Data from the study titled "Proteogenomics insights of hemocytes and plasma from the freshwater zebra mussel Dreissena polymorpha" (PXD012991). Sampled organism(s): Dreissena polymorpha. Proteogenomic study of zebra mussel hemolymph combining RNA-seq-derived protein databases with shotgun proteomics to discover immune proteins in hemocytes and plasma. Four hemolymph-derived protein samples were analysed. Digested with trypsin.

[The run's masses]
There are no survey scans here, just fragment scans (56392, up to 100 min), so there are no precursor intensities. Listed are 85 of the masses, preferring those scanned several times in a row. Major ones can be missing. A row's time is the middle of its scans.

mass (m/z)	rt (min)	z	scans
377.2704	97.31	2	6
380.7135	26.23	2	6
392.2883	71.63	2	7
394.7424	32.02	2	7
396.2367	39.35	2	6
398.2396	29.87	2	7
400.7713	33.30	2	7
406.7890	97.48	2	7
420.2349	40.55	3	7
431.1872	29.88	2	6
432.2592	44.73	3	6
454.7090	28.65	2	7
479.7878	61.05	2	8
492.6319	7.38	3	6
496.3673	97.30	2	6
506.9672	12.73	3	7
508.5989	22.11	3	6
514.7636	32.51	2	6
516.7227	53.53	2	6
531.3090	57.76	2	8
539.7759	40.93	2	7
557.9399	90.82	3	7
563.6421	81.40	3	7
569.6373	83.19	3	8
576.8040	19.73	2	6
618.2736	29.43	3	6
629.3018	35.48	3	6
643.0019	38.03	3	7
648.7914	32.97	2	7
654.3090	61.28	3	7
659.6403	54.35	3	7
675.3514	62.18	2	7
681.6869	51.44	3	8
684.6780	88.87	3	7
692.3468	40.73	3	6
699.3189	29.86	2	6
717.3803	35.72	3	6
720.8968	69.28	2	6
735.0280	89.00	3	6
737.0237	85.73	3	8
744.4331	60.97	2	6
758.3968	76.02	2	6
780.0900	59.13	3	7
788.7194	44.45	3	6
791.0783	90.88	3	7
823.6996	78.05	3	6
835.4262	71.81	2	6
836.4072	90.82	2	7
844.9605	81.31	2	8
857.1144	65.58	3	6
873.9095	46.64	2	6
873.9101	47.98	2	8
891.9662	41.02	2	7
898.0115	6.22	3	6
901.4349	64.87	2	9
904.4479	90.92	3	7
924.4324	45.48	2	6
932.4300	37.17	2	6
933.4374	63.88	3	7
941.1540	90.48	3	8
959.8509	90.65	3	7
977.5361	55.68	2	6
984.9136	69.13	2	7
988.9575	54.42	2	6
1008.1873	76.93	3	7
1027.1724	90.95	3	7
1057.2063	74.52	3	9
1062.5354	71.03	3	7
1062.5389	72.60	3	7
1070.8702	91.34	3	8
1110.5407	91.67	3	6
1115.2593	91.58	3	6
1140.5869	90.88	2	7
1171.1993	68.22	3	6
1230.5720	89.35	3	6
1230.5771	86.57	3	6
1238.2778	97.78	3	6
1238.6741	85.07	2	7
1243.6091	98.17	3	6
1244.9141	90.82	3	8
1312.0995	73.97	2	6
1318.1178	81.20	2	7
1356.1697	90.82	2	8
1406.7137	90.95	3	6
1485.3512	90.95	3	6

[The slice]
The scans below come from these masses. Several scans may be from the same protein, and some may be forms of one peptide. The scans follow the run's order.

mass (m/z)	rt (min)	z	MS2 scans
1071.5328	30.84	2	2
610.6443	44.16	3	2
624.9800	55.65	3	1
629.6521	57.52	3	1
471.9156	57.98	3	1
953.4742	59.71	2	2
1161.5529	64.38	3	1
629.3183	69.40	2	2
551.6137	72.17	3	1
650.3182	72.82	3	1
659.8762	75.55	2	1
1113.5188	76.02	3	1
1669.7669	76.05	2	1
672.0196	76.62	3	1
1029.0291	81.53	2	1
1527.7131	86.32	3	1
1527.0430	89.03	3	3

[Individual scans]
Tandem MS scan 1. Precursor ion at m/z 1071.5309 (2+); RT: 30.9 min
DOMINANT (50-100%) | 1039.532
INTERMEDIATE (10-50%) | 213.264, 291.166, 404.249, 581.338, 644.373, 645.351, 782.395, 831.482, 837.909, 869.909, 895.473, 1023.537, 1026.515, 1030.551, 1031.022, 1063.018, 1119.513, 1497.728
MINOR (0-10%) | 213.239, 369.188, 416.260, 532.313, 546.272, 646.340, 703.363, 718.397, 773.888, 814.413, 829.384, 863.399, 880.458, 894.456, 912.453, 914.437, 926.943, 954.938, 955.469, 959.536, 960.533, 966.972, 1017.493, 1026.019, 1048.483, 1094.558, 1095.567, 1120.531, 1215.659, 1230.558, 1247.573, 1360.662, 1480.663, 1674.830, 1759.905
What each peak is:
291.166,y3 +GSK
404.249,y4 +I
532.313,y5 +Q
646.340,y6 +N
703.363,y7 +G
863.399,y8 +C[+57.0215]
1048.483,y10 +GQ
1119.513,y11 +A
1247.573,y12 +Q
1360.662,y13 +I
1497.728,y14 +H
546.272,b4
782.395,b6 +VH
895.473,b7 +I
1023.537,b8 +Q
1094.558,b9 +A
869.909,b15^2+
1230.558,y12-17
369.188,b3-64
581.338,b5-64
718.397,b6-64
831.482,b7-64
959.536,b8-64
1215.659,b11-64
1039.532,parent-64^2+
1063.018,parent-17^2+
960.533,b8-64 isotope
1095.567,b9 isotope
Best match: M[+15.9949]REIVHIQAGQC[+57.0215]GNQIGSK
Certainty: 99%
Next best: nothing close
Protein: a variant or close relative of Tubulin beta chain (DPMN_108111, A0A9D4K8G6)

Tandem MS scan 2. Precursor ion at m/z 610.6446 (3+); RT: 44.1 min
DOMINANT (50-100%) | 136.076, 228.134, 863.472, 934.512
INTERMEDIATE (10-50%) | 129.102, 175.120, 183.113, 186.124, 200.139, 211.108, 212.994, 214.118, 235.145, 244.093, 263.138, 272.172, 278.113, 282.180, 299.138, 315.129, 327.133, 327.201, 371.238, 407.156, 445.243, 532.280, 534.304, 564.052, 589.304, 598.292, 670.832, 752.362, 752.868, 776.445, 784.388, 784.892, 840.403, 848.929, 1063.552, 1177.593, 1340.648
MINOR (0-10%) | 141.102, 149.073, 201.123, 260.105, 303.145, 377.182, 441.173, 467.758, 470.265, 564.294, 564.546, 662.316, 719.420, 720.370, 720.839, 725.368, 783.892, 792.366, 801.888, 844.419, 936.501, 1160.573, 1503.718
What each peak is:
175.120,y1 +R
272.172,y2 +P
371.238,y3 +V
186.124,y3^2+
534.304,y4 +Y
719.420,y6 +GK
776.445,y7 +G
863.472,y8 +S
934.512,y9 +A
467.758,y9^2+
1063.552,y10 +E
532.280,y10^2+
1177.593,y11 +N
589.304,y11^2+
1340.648,y12 +Y
670.832,y12^2+
1503.718,y13 +Y
752.362,y13^2+
801.888,y14^2+ +V
228.134,b2 +IN
327.201,b3 +V
1160.573,y11-17
662.316,y12-17^2+
211.108,b2-17
200.139,a2
214.118,int NV
235.145,int VY-28
244.093,int NE
263.138,int VY
278.113,int YN
299.138,int YY-28
315.129,int NEA
327.133,int YY
377.182,int NVY
407.156,int YNE
441.173,int YYN
136.076,immonium Y
752.868,y13^2+ isotope
Best match: INVYYNEASGGKYVPR
Certainty: 99%
Next best: nothing close
Protein: a variant or close relative of Tubulin beta chain (DPMN_108111, A0A9D4K8G6)

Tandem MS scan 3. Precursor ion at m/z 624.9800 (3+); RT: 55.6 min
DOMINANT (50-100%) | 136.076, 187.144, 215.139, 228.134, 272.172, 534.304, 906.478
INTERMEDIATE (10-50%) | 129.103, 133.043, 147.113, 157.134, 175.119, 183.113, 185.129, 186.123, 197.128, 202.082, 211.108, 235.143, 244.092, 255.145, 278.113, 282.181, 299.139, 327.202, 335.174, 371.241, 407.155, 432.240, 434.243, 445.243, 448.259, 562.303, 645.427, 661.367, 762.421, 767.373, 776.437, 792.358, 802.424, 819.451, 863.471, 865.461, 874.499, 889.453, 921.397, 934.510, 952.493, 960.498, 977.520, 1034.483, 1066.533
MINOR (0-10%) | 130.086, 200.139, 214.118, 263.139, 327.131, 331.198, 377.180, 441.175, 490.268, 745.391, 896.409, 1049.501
Against scan 2, this peptide measures about 43.01 Da heavier. Recurring here: scan 2's b2, b3, y1, y2, y3, y3^2+ and y4. Moved by the same mass: that scan's y6 to 762.421, y7 to 819.451, y8 to 906.478, y9 to 977.520.
What each peak is:
175.119,y1 +R
272.172,y2 +P
371.241,y3 +V
186.123,y3^2+
534.304,y4 +Y
762.421,y6 +GK[+43.0058]
819.451,y7 +G
906.478,y8 +S
977.520,y9 +A
228.134,b2 +IN
327.202,b3 +V
490.268,b4 +Y
767.373,b6 +YN
896.409,b7 +E
255.145,y2-17
745.391,y6-17
802.424,y7-17
889.453,y8-17
960.498,y9-17
211.108,b2-17
200.139,a2
197.128,int VP
202.082,int SGG
214.118,int NV
235.143,int VY-28
244.092,int NE
263.139,int VY
278.113,int YN
335.174,int K[+43.0058]Y
377.180,int NVY
407.155,int YNE
434.243,int K[+43.0058]YV
441.175,int YYN
136.076,immonium Y
Best match: INVYYNEASGGK[+43.0058]YVPR
Certainty: 90%
Next best: nothing close
Protein: a variant or close relative of Tubulin beta chain (DPMN_108111, A0A9D4K8G6)

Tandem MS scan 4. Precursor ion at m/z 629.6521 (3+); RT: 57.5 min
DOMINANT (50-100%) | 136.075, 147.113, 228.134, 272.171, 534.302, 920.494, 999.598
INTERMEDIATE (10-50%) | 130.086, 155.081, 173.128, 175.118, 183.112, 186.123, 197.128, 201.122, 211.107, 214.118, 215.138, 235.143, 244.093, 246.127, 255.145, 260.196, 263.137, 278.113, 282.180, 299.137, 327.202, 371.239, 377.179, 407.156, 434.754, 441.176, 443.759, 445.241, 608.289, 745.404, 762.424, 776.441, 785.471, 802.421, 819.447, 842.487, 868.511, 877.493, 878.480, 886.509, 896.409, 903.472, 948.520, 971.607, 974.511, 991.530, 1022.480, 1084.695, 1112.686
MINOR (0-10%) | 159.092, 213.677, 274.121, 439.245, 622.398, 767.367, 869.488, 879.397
What each peak is:
175.118,y1 +R
272.171,y2 +P
371.239,y3 +V
186.123,y3^2+
534.302,y4 +Y
762.424,y6 +GK[+43.0058]
819.447,y7 +G
920.494,y8 +T
991.530,y9 +A
228.134,b2 +IN
327.202,b3 +V
767.367,b6 +YYN
896.409,b7 +E
255.145,y2-17
745.404,y6-17
802.421,y7-17
903.472,y8-17
974.511,y9-17
211.107,b2-17
197.128,int VP
214.118,int NV
235.143,int VY-28
244.093,int NE
263.137,int VY
278.113,int YN
377.179,int NVY
407.156,int YNE
441.176,int YYN
136.075,immonium Y
Best match: INVYYNEATGGK[+43.0058]YVPR
Certainty: 90%
Next best: nothing close
Protein: Tubulin beta chain (DPMN_108111, A0A9D4K8G6)

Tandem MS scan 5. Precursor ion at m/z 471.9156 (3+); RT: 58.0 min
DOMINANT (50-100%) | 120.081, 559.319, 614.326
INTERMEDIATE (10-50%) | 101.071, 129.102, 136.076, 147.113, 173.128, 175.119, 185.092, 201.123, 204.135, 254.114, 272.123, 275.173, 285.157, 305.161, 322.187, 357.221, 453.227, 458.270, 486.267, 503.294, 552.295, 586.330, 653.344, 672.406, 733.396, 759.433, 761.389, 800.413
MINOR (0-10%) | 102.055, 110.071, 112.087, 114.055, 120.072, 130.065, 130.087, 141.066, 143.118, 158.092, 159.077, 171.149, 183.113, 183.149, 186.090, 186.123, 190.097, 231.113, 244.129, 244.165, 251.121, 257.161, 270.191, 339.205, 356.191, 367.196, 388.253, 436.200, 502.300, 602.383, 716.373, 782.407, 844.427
What each peak is:
175.119,y1 +R
322.187,y2 +F
453.227,y3 +M
552.295,y4 +V
653.344,y5 +T
800.413,y6 +F
270.191,b2 +RI
357.221,b3 +S
486.267,b4 +E
614.326,b5 +Q
761.389,b6 +F
158.092,y1-17
305.161,y2-17
436.200,y3-17
782.407,y6-18
844.427,b7-18
458.270,a4
586.330,a5
733.396,a6
173.128,int IS-28
183.113,int IS-18
201.123,int IS
101.071,immonium Q
102.055,immonium E
112.087,immonium R-17
120.081,immonium F
Best match: RISEQFTVMFR
Certainty: 99%
Next best: nothing close
Protein: Tubulin beta chain (DPMN_108111, A0A9D4K8G6)

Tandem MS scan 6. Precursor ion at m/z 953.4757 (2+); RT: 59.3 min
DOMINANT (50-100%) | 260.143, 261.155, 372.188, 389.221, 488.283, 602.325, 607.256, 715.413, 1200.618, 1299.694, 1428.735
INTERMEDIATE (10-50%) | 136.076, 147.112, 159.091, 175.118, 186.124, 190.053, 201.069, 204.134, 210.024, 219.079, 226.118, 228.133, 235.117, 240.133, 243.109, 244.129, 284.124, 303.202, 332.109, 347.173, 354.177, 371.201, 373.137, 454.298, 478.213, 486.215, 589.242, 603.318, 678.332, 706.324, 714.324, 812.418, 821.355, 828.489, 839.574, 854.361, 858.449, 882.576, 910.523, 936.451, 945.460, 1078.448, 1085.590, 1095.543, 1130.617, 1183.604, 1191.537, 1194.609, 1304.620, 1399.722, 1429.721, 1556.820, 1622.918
What each peak is:
147.112,y1 +K
261.155,y2 +N
389.221,y3 +Q
488.283,y4 +V
602.325,y5 +N
715.413,y6 +L
828.489,y7 +L
1085.590,y9 +EQ
1200.618,y10 +D
1299.694,y11 +V
1428.735,y12 +E
1556.820,y13 +K
219.079,b2 +MS
478.213,b4 +MK
607.256,b5 +E
706.324,b6 +V
821.355,b7 +D
1078.448,b9 +EQ
1191.537,b10 +L
1304.620,b11 +L
244.129,y2-17
371.201,y3-18
372.188,y3-17
1183.604,y10-17
201.069,b2-18
332.109,b3-18
589.242,b5-18
678.332,a6
228.133,int LN
243.109,int QN
260.143,int MK
347.173,int SMK
373.137,int DEQ
Best match: MSMKEVDEQLLNVQNK
Certainty: 50%
Next best: MSMKEVDEQILNVQNK (50%)
Protein: Tubulin beta chain (DPMN_108111, A0A9D4K8G6)

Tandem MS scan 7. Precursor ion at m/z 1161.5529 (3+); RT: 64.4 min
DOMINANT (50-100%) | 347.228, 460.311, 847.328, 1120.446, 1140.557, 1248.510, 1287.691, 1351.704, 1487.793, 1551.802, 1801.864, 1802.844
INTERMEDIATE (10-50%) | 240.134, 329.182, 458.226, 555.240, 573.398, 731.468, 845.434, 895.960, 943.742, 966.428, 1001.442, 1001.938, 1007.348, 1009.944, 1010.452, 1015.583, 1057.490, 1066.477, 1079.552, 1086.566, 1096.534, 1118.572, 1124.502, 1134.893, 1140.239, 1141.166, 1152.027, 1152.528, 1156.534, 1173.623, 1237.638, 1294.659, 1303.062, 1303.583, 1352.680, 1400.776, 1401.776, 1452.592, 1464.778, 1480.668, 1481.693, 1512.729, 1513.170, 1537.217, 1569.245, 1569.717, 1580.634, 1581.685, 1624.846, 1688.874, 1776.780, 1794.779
What each peak is:
347.228,y3 +ISK
460.311,y4 +L
573.398,y5 +L
731.468,y7 +GT
1237.638,y13
1294.659,y14 +G
1351.704,y15 +G
1464.778,y16 +L
1551.802,y17 +S
1688.874,y18 +H
329.182,b3 +KEA
458.226,b4 +E
847.328,b7 +NC[+57.0215]D
1007.348,b8 +C[+57.0215]
1120.446,b9 +L
1248.510,b10 +Q
1452.592,b12 +GF
1580.634,b13 +Q
1794.779,b15 +LT
966.428,b16^2+ +H
1009.944,b17^2+ +S
1066.477,b18^2+ +L
1152.027,b21^2+ +GGG
1303.062,b25^2+
1015.583,y11-64
1287.691,y15-64
1400.776,y16-64
1569.245,y30-17^2+
240.134,b2-18
555.240,b5-17
1776.780,b15-18
1001.442,b17-17^2+
1057.490,b18-18^2+
1001.938,b17-17^2+ isotope
1010.452,b17^2+ isotope
1152.528,b21^2+ isotope
1401.776,y16-64 isotope
Best match: KEAENC[+57.0215]DC[+57.0215]LQGFQLTHSLGGGTGSGM[+15.9949]GTLLISK
Certainty: 99%
Next best: nothing close
Protein: a variant or close relative of Tubulin beta chain (DPMN_108111, A0A9D4K8G6)

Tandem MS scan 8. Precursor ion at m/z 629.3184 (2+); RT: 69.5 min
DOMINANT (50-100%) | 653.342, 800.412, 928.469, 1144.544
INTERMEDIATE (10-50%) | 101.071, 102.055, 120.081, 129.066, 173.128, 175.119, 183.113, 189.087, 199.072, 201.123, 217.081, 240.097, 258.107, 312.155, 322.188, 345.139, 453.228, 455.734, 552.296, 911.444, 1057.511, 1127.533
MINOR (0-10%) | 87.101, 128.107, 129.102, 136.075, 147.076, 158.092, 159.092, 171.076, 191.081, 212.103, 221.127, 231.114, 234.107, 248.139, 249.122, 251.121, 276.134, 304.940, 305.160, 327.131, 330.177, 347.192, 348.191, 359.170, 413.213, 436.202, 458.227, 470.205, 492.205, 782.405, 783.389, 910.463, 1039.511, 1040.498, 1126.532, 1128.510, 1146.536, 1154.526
Against scan 5, this peptide measures about 156.10 Da lighter. Shared peaks include that scan's y1, y2, y3, y4, y5 and y6. Moved by the same mass: that scan's b3 to 201.123 (b2 here), b5 to 458.227 (b4 here).
What each peak is:
175.119,y1 +R
322.188,y2 +F
453.228,y3 +M
552.296,y4 +V
653.342,y5 +T
800.412,y6 +F
928.469,y7 +Q
1057.511,y8 +E
1144.544,y9 +S
201.123,b2 +IS
458.227,b4 +EQ
158.092,y1-17
305.160,y2-17
436.202,y3-17
782.405,y6-18
783.389,y6-17
910.463,y7-18
911.444,y7-17
455.734,y7-18^2+
1039.511,y8-18
1126.532,y9-18
183.113,b2-18
312.155,b3-18
173.128,a2
189.087,int SE-28
199.072,int SE-18
217.081,int SE
221.127,int FT-28
231.114,int VM
240.097,int EQ-18
248.139,int QF-28
249.122,int FT
258.107,int EQ
276.134,int QF
327.131,int SEQ-18
345.139,int SEQ
348.191,int FTV
492.205,int SEQF
101.071,immonium Q
102.055,immonium E
120.081,immonium F
Best match: ISEQFTVMFR
Certainty: 99%
Next best: nothing close
Protein: Tubulin beta chain (DPMN_108111, A0A9D4K8G6)

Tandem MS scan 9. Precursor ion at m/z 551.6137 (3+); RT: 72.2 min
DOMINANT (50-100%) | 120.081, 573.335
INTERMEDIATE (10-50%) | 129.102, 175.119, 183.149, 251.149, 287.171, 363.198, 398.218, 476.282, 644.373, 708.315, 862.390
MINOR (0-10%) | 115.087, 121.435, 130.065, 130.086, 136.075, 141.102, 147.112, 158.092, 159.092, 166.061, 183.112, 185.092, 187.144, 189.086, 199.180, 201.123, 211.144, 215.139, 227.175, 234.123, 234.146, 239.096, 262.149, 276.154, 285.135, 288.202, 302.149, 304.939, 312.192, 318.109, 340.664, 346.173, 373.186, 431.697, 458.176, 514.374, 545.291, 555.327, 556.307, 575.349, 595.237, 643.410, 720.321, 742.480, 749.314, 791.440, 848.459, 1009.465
What each peak is:
175.119,y1 +R
262.149,y2 +S
363.198,y3 +T
476.282,y4 +L
573.335,y5 +P
287.171,y5^2+
644.373,y6 +A
251.149,b2 +LH
398.218,b3 +F
545.291,b4 +F
1009.465,b8
158.092,y1-17
346.173,y3-17
555.327,y5-18
556.307,y5-17
183.149,int PL-28
187.144,int LT-28
189.086,int TS
211.144,int PL
215.139,int LT
285.135,int HF
312.192,int PLT
120.081,immonium F
136.075,immonium Y
Best match: LHFFM[+15.9949]PGYAPLTSR
Certainty: 98%
Next best: nothing close
Protein: a variant or close relative of Tubulin beta chain (DPMN_108111, A0A9D4K8G6)

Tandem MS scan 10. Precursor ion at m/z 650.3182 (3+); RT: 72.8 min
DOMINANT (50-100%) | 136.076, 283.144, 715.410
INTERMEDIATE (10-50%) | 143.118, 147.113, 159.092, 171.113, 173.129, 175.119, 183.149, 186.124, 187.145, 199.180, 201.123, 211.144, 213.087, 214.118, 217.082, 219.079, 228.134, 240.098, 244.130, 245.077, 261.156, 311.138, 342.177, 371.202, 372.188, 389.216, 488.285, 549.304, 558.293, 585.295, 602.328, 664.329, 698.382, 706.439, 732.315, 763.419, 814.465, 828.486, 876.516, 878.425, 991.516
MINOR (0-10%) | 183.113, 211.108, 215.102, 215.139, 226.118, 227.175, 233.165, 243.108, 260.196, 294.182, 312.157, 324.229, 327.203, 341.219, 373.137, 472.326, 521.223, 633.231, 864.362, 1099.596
What each peak is:
147.113,y1 +K
261.156,y2 +N
389.216,y3 +Q
488.285,y4 +V
602.328,y5 +N
715.410,y6 +L
828.486,y7 +L
219.079,b2 +MS
521.223,b4 +MK[+43.0058]
864.362,b7 +EVD
244.130,y2-17
371.202,y3-18
372.188,y3-17
585.295,y5-17
698.382,y6-17
633.231,b5-17
732.315,b6-17
327.203,int LNV
341.219,int LLN
342.177,int NVQ
373.137,int DEQ
Best match: MSMK[+43.0058]EVDEQLLNVQNK
Certainty: 45%
Next best: MSMK[+43.0058]EVDEQILNVQNK (45%)
Protein: Tubulin beta chain (DPMN_108111, A0A9D4K8G6)

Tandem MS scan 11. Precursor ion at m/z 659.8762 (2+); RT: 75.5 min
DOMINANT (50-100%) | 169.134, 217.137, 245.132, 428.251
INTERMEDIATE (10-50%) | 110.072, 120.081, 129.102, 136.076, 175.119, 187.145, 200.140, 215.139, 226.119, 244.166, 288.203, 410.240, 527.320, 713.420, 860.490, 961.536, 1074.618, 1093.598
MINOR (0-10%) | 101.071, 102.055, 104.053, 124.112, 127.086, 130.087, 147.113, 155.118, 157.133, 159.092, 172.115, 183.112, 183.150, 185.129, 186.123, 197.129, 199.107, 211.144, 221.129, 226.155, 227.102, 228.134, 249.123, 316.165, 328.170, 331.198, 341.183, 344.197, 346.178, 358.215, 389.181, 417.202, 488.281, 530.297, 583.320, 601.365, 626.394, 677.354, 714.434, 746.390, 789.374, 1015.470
What each peak is:
147.113,y1 +K
244.166,y2 +P
331.198,y3 +S
428.251,y4 +P
527.320,y5 +V
626.394,y6 +V
713.420,y7 +S
860.490,y8 +F
961.536,y9 +T
1074.618,y10 +L
245.132,b2 +IM
358.215,b3 +L
129.102,y1-18
130.087,y1-17
226.155,y2-18
410.240,y4-18
217.137,a2
169.134,int VP-28
187.145,int LT-28
197.129,int VP
215.139,int LT
221.129,int TF-28
249.123,int TF
328.170,int MLT-18
346.178,int MLT
104.053,immonium M
120.081,immonium F
Best match: IMLTFSVVPSPK
Certainty: 99%
Next best: nothing close
Protein: a variant or close relative of Tubulin beta chain (DPMN_108111, A0A9D4K8G6)

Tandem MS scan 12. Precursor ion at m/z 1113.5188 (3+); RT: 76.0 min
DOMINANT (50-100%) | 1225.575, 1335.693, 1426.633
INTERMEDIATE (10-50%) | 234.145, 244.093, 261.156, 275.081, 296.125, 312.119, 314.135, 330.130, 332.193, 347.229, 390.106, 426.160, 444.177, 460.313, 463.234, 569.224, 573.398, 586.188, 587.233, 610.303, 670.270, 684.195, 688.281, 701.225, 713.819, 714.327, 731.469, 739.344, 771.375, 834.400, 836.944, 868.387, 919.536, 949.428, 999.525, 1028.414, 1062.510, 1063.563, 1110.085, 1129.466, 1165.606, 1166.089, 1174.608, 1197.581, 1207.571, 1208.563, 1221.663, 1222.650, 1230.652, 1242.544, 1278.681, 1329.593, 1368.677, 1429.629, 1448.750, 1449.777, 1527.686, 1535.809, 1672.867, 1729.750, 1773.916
Compared with scan 7, this peptide measures about 144.10 Da lighter. The peaks in common include that scan's y3, y4, y5 and y7.
What each peak is:
234.145,y2 +SK
347.229,y3 +I
460.313,y4 +L
573.398,y5 +L
731.469,y7 +GT
919.536,y9 +GM
1221.663,y13
1278.681,y14 +G
1335.693,y15 +G
1535.809,y17 +SL
1672.867,y18 +H
836.944,y18^2+
1773.916,y19 +T
1110.085,y23^2+
1230.652,y25^2+ +LQ
330.130,b3 +EAE
444.177,b4 +N
999.525,y21-17^2+
1165.606,y24-17^2+
312.119,b3-18
426.160,b4-18
586.188,b5-18
701.225,b6-18
244.093,int EN
275.081,int NC[+57.0215]
390.106,int NC[+57.0215]D
Best match: EAENC[+57.0215]DC[+57.0215]LQGFQLTHSLGGGTGSGMGTLLISK
Certainty: 99%
Next best: nothing close
Protein: a variant or close relative of Tubulin beta chain (DPMN_108111, A0A9D4K8G6)
Likely co-fragmented peptide: KSDLFQDDLYPDTASDTPSLTC[+57.0215]EEFMAGGK [z=3] - y3 261.156, y4 332.193, y5 463.234, y6 610.303, y7 739.344, b7 834.400, y8 868.387, b8 949.428, y9 1028.414, b9 1062.510, y10 1129.466, b10 1225.575, y11 1242.544, y13 1426.633, y14 1527.686, y16 1729.750

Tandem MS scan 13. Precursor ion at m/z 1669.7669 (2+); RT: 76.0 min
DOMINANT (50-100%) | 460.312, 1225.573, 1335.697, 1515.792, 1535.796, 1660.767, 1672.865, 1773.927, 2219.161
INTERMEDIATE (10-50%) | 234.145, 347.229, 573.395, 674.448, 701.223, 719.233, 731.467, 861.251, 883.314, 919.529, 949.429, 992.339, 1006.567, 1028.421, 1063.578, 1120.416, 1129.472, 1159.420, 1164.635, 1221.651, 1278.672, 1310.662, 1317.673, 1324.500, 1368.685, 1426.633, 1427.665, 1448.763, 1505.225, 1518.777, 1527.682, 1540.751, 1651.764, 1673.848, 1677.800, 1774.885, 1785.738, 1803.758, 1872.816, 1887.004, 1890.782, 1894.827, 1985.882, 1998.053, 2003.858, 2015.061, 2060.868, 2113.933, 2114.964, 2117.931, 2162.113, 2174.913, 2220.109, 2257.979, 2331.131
Same neutral mass as scan 12, in a different charge state and at about the same time. The peaks in common include scan 12's y7, y9, y13, y14, y15, y17, y18 and y19.
What each peak is:
234.145,y2 +SK
347.229,y3 +I
460.312,y4 +L
573.395,y5 +L
674.448,y6 +T
731.467,y7 +G
919.529,y9 +GM
1006.567,y10 +S
1063.578,y11 +G
1164.635,y12 +T
1221.651,y13 +G
1278.672,y14 +G
1335.697,y15 +G
1448.763,y16 +L
1535.796,y17 +S
1672.865,y18 +H
1773.927,y19 +T
1887.004,y20 +L
2015.061,y21 +Q
2162.113,y22 +F
2219.161,y23 +G
1310.662,y26^2+ +C[+57.0215]LQ
1505.225,y29^2+ +NC[+57.0215]D
719.233,b6
992.339,b8 +C[+57.0215]L
1120.416,b9 +Q
1324.500,b11 +GF
1803.758,b15
1890.782,b16 +S
2003.858,b17 +L
2060.868,b18 +G
2117.931,b19 +G
2174.913,b20 +G
1317.673,y15-18
1518.777,y17-17
1998.053,y21-17
701.223,b6-18
861.251,b7-18
1159.420,b10-18
1785.738,b15-18
1985.882,b17-18
2257.979,b21-18
1129.472,b21-18^2+
1660.767,parent-18^2+
Best match: EAENC[+57.0215]DC[+57.0215]LQGFQLTHSLGGGTGSGMGTLLISK
Certainty: 90%
Next best: nothing close
Protein: a variant or close relative of Tubulin beta chain (DPMN_108111, A0A9D4K8G6)

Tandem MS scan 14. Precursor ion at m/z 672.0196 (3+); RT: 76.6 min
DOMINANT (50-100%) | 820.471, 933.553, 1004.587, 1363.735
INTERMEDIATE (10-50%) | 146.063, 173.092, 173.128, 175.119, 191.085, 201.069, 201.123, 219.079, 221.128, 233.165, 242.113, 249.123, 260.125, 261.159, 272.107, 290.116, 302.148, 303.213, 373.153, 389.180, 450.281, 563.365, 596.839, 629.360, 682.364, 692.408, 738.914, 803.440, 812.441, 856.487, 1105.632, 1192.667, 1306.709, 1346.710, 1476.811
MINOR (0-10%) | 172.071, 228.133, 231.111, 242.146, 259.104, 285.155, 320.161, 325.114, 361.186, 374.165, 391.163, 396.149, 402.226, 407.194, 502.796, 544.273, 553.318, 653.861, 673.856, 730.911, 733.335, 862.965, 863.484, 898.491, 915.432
What each peak is:
175.119,y1 +R
303.213,y2 +K
450.281,y3 +F
563.365,y4 +L
692.408,y5 +E
820.471,y6 +Q
933.553,y7 +I
1004.587,y8 +A
502.796,y8^2+
1105.632,y9 +T
553.318,y9^2+
1192.667,y10 +S
596.839,y10^2+
1306.709,y11 +N
653.861,y11^2+
1363.735,y12 +G
682.364,y12^2+
1476.811,y13 +I
738.914,y13^2+
812.441,y14^2+ +F
862.965,y15^2+ +T
898.491,y16^2+ +A
219.079,b2 +MS
290.116,b3 +A
391.163,b4 +T
803.440,y6-17
402.226,y6-17^2+
1346.710,y12-17
673.856,y12-17^2+
201.069,b2-18
272.107,b3-18
373.153,b4-18
191.085,a2
172.071,int GN
173.092,int AT
221.128,int TF-28
231.111,int TF-18
233.165,int FI-28
242.113,int SAT-18
249.123,int TF
259.104,int GNS
260.125,int SAT
261.159,int FI
285.155,int IGN
302.148,int ATF-18
320.161,int ATF
374.165,int NSTA
407.194,int SATF
Best match: MSATFIGNSTAIQELFKR
Certainty: 99%
Next best: nothing close
Protein: Tubulin beta chain (DPMN_108111, A0A9D4K8G6)

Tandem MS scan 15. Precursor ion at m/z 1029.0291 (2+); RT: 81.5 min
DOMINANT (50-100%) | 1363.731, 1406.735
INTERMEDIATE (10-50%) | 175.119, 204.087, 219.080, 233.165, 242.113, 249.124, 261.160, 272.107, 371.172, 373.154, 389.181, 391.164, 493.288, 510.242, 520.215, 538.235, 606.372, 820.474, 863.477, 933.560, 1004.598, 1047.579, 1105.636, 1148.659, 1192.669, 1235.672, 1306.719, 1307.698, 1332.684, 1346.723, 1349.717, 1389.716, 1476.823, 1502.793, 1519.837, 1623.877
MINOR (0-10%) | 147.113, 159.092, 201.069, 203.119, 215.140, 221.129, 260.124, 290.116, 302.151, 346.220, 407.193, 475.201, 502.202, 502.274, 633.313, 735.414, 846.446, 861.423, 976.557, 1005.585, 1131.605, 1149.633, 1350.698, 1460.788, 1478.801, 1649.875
Against scan 14, the neutral mass is about 43.01 Da heavier. Recurring here: scan 14's b2, b3, b4 and y1. Moved by the same mass: scan 14's y2 to 346.220, y3 to 493.288, y4 to 606.372, y5 to 735.414, y6 to 863.477.
What each peak is:
175.119,y1 +R
346.220,y2 +K[+43.0058]
493.288,y3 +F
606.372,y4 +L
735.414,y5 +E
863.477,y6 +Q
976.557,y7 +I
1235.672,y10 +STA
1349.717,y11 +N
1406.735,y12 +G
219.080,b2 +MS
290.116,b3 +A
391.164,b4 +T
538.235,b5 +F
846.446,y6-17
1131.605,y9-17
1332.684,y11-17
1389.716,y12-17
1502.793,y13-17
1649.875,y14-17
201.069,b2-18
272.107,b3-18
373.154,b4-18
221.129,int TF-28
233.165,int FI-28
242.113,int SAT-18
249.124,int TF
260.124,int SAT
261.160,int FI
407.193,int SATF
Best match: MSATFIGNSTAIQELFK[+43.0058]R
Certainty: 90%
Next best: nothing close
Protein: Tubulin beta chain (DPMN_108111, A0A9D4K8G6)

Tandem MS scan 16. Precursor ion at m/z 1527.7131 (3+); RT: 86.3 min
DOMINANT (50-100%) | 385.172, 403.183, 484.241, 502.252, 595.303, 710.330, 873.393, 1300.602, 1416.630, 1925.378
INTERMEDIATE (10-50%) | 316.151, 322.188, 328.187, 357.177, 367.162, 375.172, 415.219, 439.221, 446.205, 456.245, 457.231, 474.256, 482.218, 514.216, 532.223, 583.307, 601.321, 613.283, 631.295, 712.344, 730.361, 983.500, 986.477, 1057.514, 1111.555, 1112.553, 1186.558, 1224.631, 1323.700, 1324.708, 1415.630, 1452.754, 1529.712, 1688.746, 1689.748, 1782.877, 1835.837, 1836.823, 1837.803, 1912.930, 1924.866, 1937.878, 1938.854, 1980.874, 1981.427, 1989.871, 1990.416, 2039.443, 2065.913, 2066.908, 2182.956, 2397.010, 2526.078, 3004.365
What each peak is:
322.188,y2 +FR
482.218,y3 +C[+57.0215]
595.303,y4 +I
710.330,y5 +D
873.393,y6 +Y
986.477,y7 +L
1057.514,y8 +A
1186.558,y9 +E
1300.602,y10 +N
1415.630,y11 +D
1688.746,y13 +C[+57.0215]I
328.187,int VVE
415.219,int SVVE
446.205,int PYNA
456.245,int LVEN
1416.630,y11 isotope
1689.748,y13 isotope
Best match: VSDSVVEPYNATLSVHQLVENTDETYC[+57.0215]IDNEALYDIC[+57.0215]FR at M+2
Certainty: 75%
Next best: VSDSVVEPYNATLSVHQLVEN[+0.9840]TDETYC[+57.0215]IDNEALYDIC[+57.0215]FR at M+1 (5%)
Protein: a variant or close relative of Tubulin beta chain (DPMN_108111, A0A9D4K8G6)

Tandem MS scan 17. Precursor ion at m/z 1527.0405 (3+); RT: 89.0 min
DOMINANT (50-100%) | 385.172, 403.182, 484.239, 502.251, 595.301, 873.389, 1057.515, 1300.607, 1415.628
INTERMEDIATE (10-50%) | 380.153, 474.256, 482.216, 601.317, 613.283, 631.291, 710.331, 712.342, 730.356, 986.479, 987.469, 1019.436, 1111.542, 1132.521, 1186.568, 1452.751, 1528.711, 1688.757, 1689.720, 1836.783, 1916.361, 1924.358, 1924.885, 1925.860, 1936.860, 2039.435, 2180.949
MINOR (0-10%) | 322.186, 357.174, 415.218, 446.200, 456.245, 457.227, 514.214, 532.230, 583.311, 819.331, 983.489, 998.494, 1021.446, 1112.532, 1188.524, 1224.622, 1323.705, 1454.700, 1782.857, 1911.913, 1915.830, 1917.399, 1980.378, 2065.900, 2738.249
What each peak is:
322.186,y2 +FR
482.216,y3 +C[+57.0215]
595.301,y4 +I
710.331,y5 +D
873.389,y6 +Y
986.479,y7 +L
1057.515,y8 +A
1186.568,y9 +E
1300.607,y10 +N
1415.628,y11 +D
1528.711,y12 +I
1688.757,y13 +C[+57.0215]
415.218,int SVVE
456.245,int LVEN
Best match: VSDSVVEPYNATLSVHQLVENTDETYC[+57.0215]IDNEALYDIC[+57.0215]FR
Certainty: 90%
Next best: nothing close
Protein: a variant or close relative of Tubulin beta chain (DPMN_108111, A0A9D4K8G6)

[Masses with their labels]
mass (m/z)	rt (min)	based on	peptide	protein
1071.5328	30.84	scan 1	M[+15.9949]REIVHIQAGQC[+57.0215]GNQIGSK	a variant or close relative of Tubulin beta chain (A0A9D4K8G6)
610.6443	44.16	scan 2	INVYYNEASGGKYVPR	a variant or close relative of Tubulin beta chain (A0A9D4K8G6)
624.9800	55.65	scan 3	INVYYNEASGGK[+43.0058]YVPR	a variant or close relative of Tubulin beta chain (A0A9D4K8G6)
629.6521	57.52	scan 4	INVYYNEATGGK[+43.0058]YVPR	Tubulin beta chain (A0A9D4K8G6)
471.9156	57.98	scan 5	RISEQFTVMFR	Tubulin beta chain (A0A9D4K8G6)
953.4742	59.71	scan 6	MSMKEVDEQLLNVQNK (I or L uncertain)	Tubulin beta chain (A0A9D4K8G6)
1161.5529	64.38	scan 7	KEAENC[+57.0215]DC[+57.0215]LQGFQLTHSLGGGTGSGM[+15.9949]GTLLISK	a variant or close relative of Tubulin beta chain (A0A9D4K8G6)
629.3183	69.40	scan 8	ISEQFTVMFR	Tubulin beta chain (A0A9D4K8G6)
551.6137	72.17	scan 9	LHFFM[+15.9949]PGYAPLTSR	a variant or close relative of Tubulin beta chain (A0A9D4K8G6)
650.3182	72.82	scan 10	MSMK[+43.0058]EVDEQLLNVQNK (I or L uncertain)	Tubulin beta chain (A0A9D4K8G6)
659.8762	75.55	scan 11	IMLTFSVVPSPK	a variant or close relative of Tubulin beta chain (A0A9D4K8G6)
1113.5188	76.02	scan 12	EAENC[+57.0215]DC[+57.0215]LQGFQLTHSLGGGTGSGMGTLLISK	a variant or close relative of Tubulin beta chain (A0A9D4K8G6)
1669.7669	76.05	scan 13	EAENC[+57.0215]DC[+57.0215]LQGFQLTHSLGGGTGSGMGTLLISK	a variant or close relative of Tubulin beta chain (A0A9D4K8G6)
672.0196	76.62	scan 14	MSATFIGNSTAIQELFKR	Tubulin beta chain (A0A9D4K8G6)
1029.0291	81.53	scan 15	MSATFIGNSTAIQELFK[+43.0058]R	Tubulin beta chain (A0A9D4K8G6)
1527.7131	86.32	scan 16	VSDSVVEPYNATLSVHQLVENTDETYC[+57.0215]IDNEALYDIC[+57.0215]FR at M+2 (uncertain)	a variant or close relative of Tubulin beta chain (A0A9D4K8G6)
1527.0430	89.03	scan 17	VSDSVVEPYNATLSVHQLVENTDETYC[+57.0215]IDNEALYDIC[+57.0215]FR	a variant or close relative of Tubulin beta chain (A0A9D4K8G6)

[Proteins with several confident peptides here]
- Scans 1, 2, 3, 4, 5, 6, 7, 8, 9, 10, 11, 12, 13, 14, 15, 16 and 17: 12 peptides of Tubulin beta chain (DPMN_108111, A0A9D4K8G6) or of its close relatives.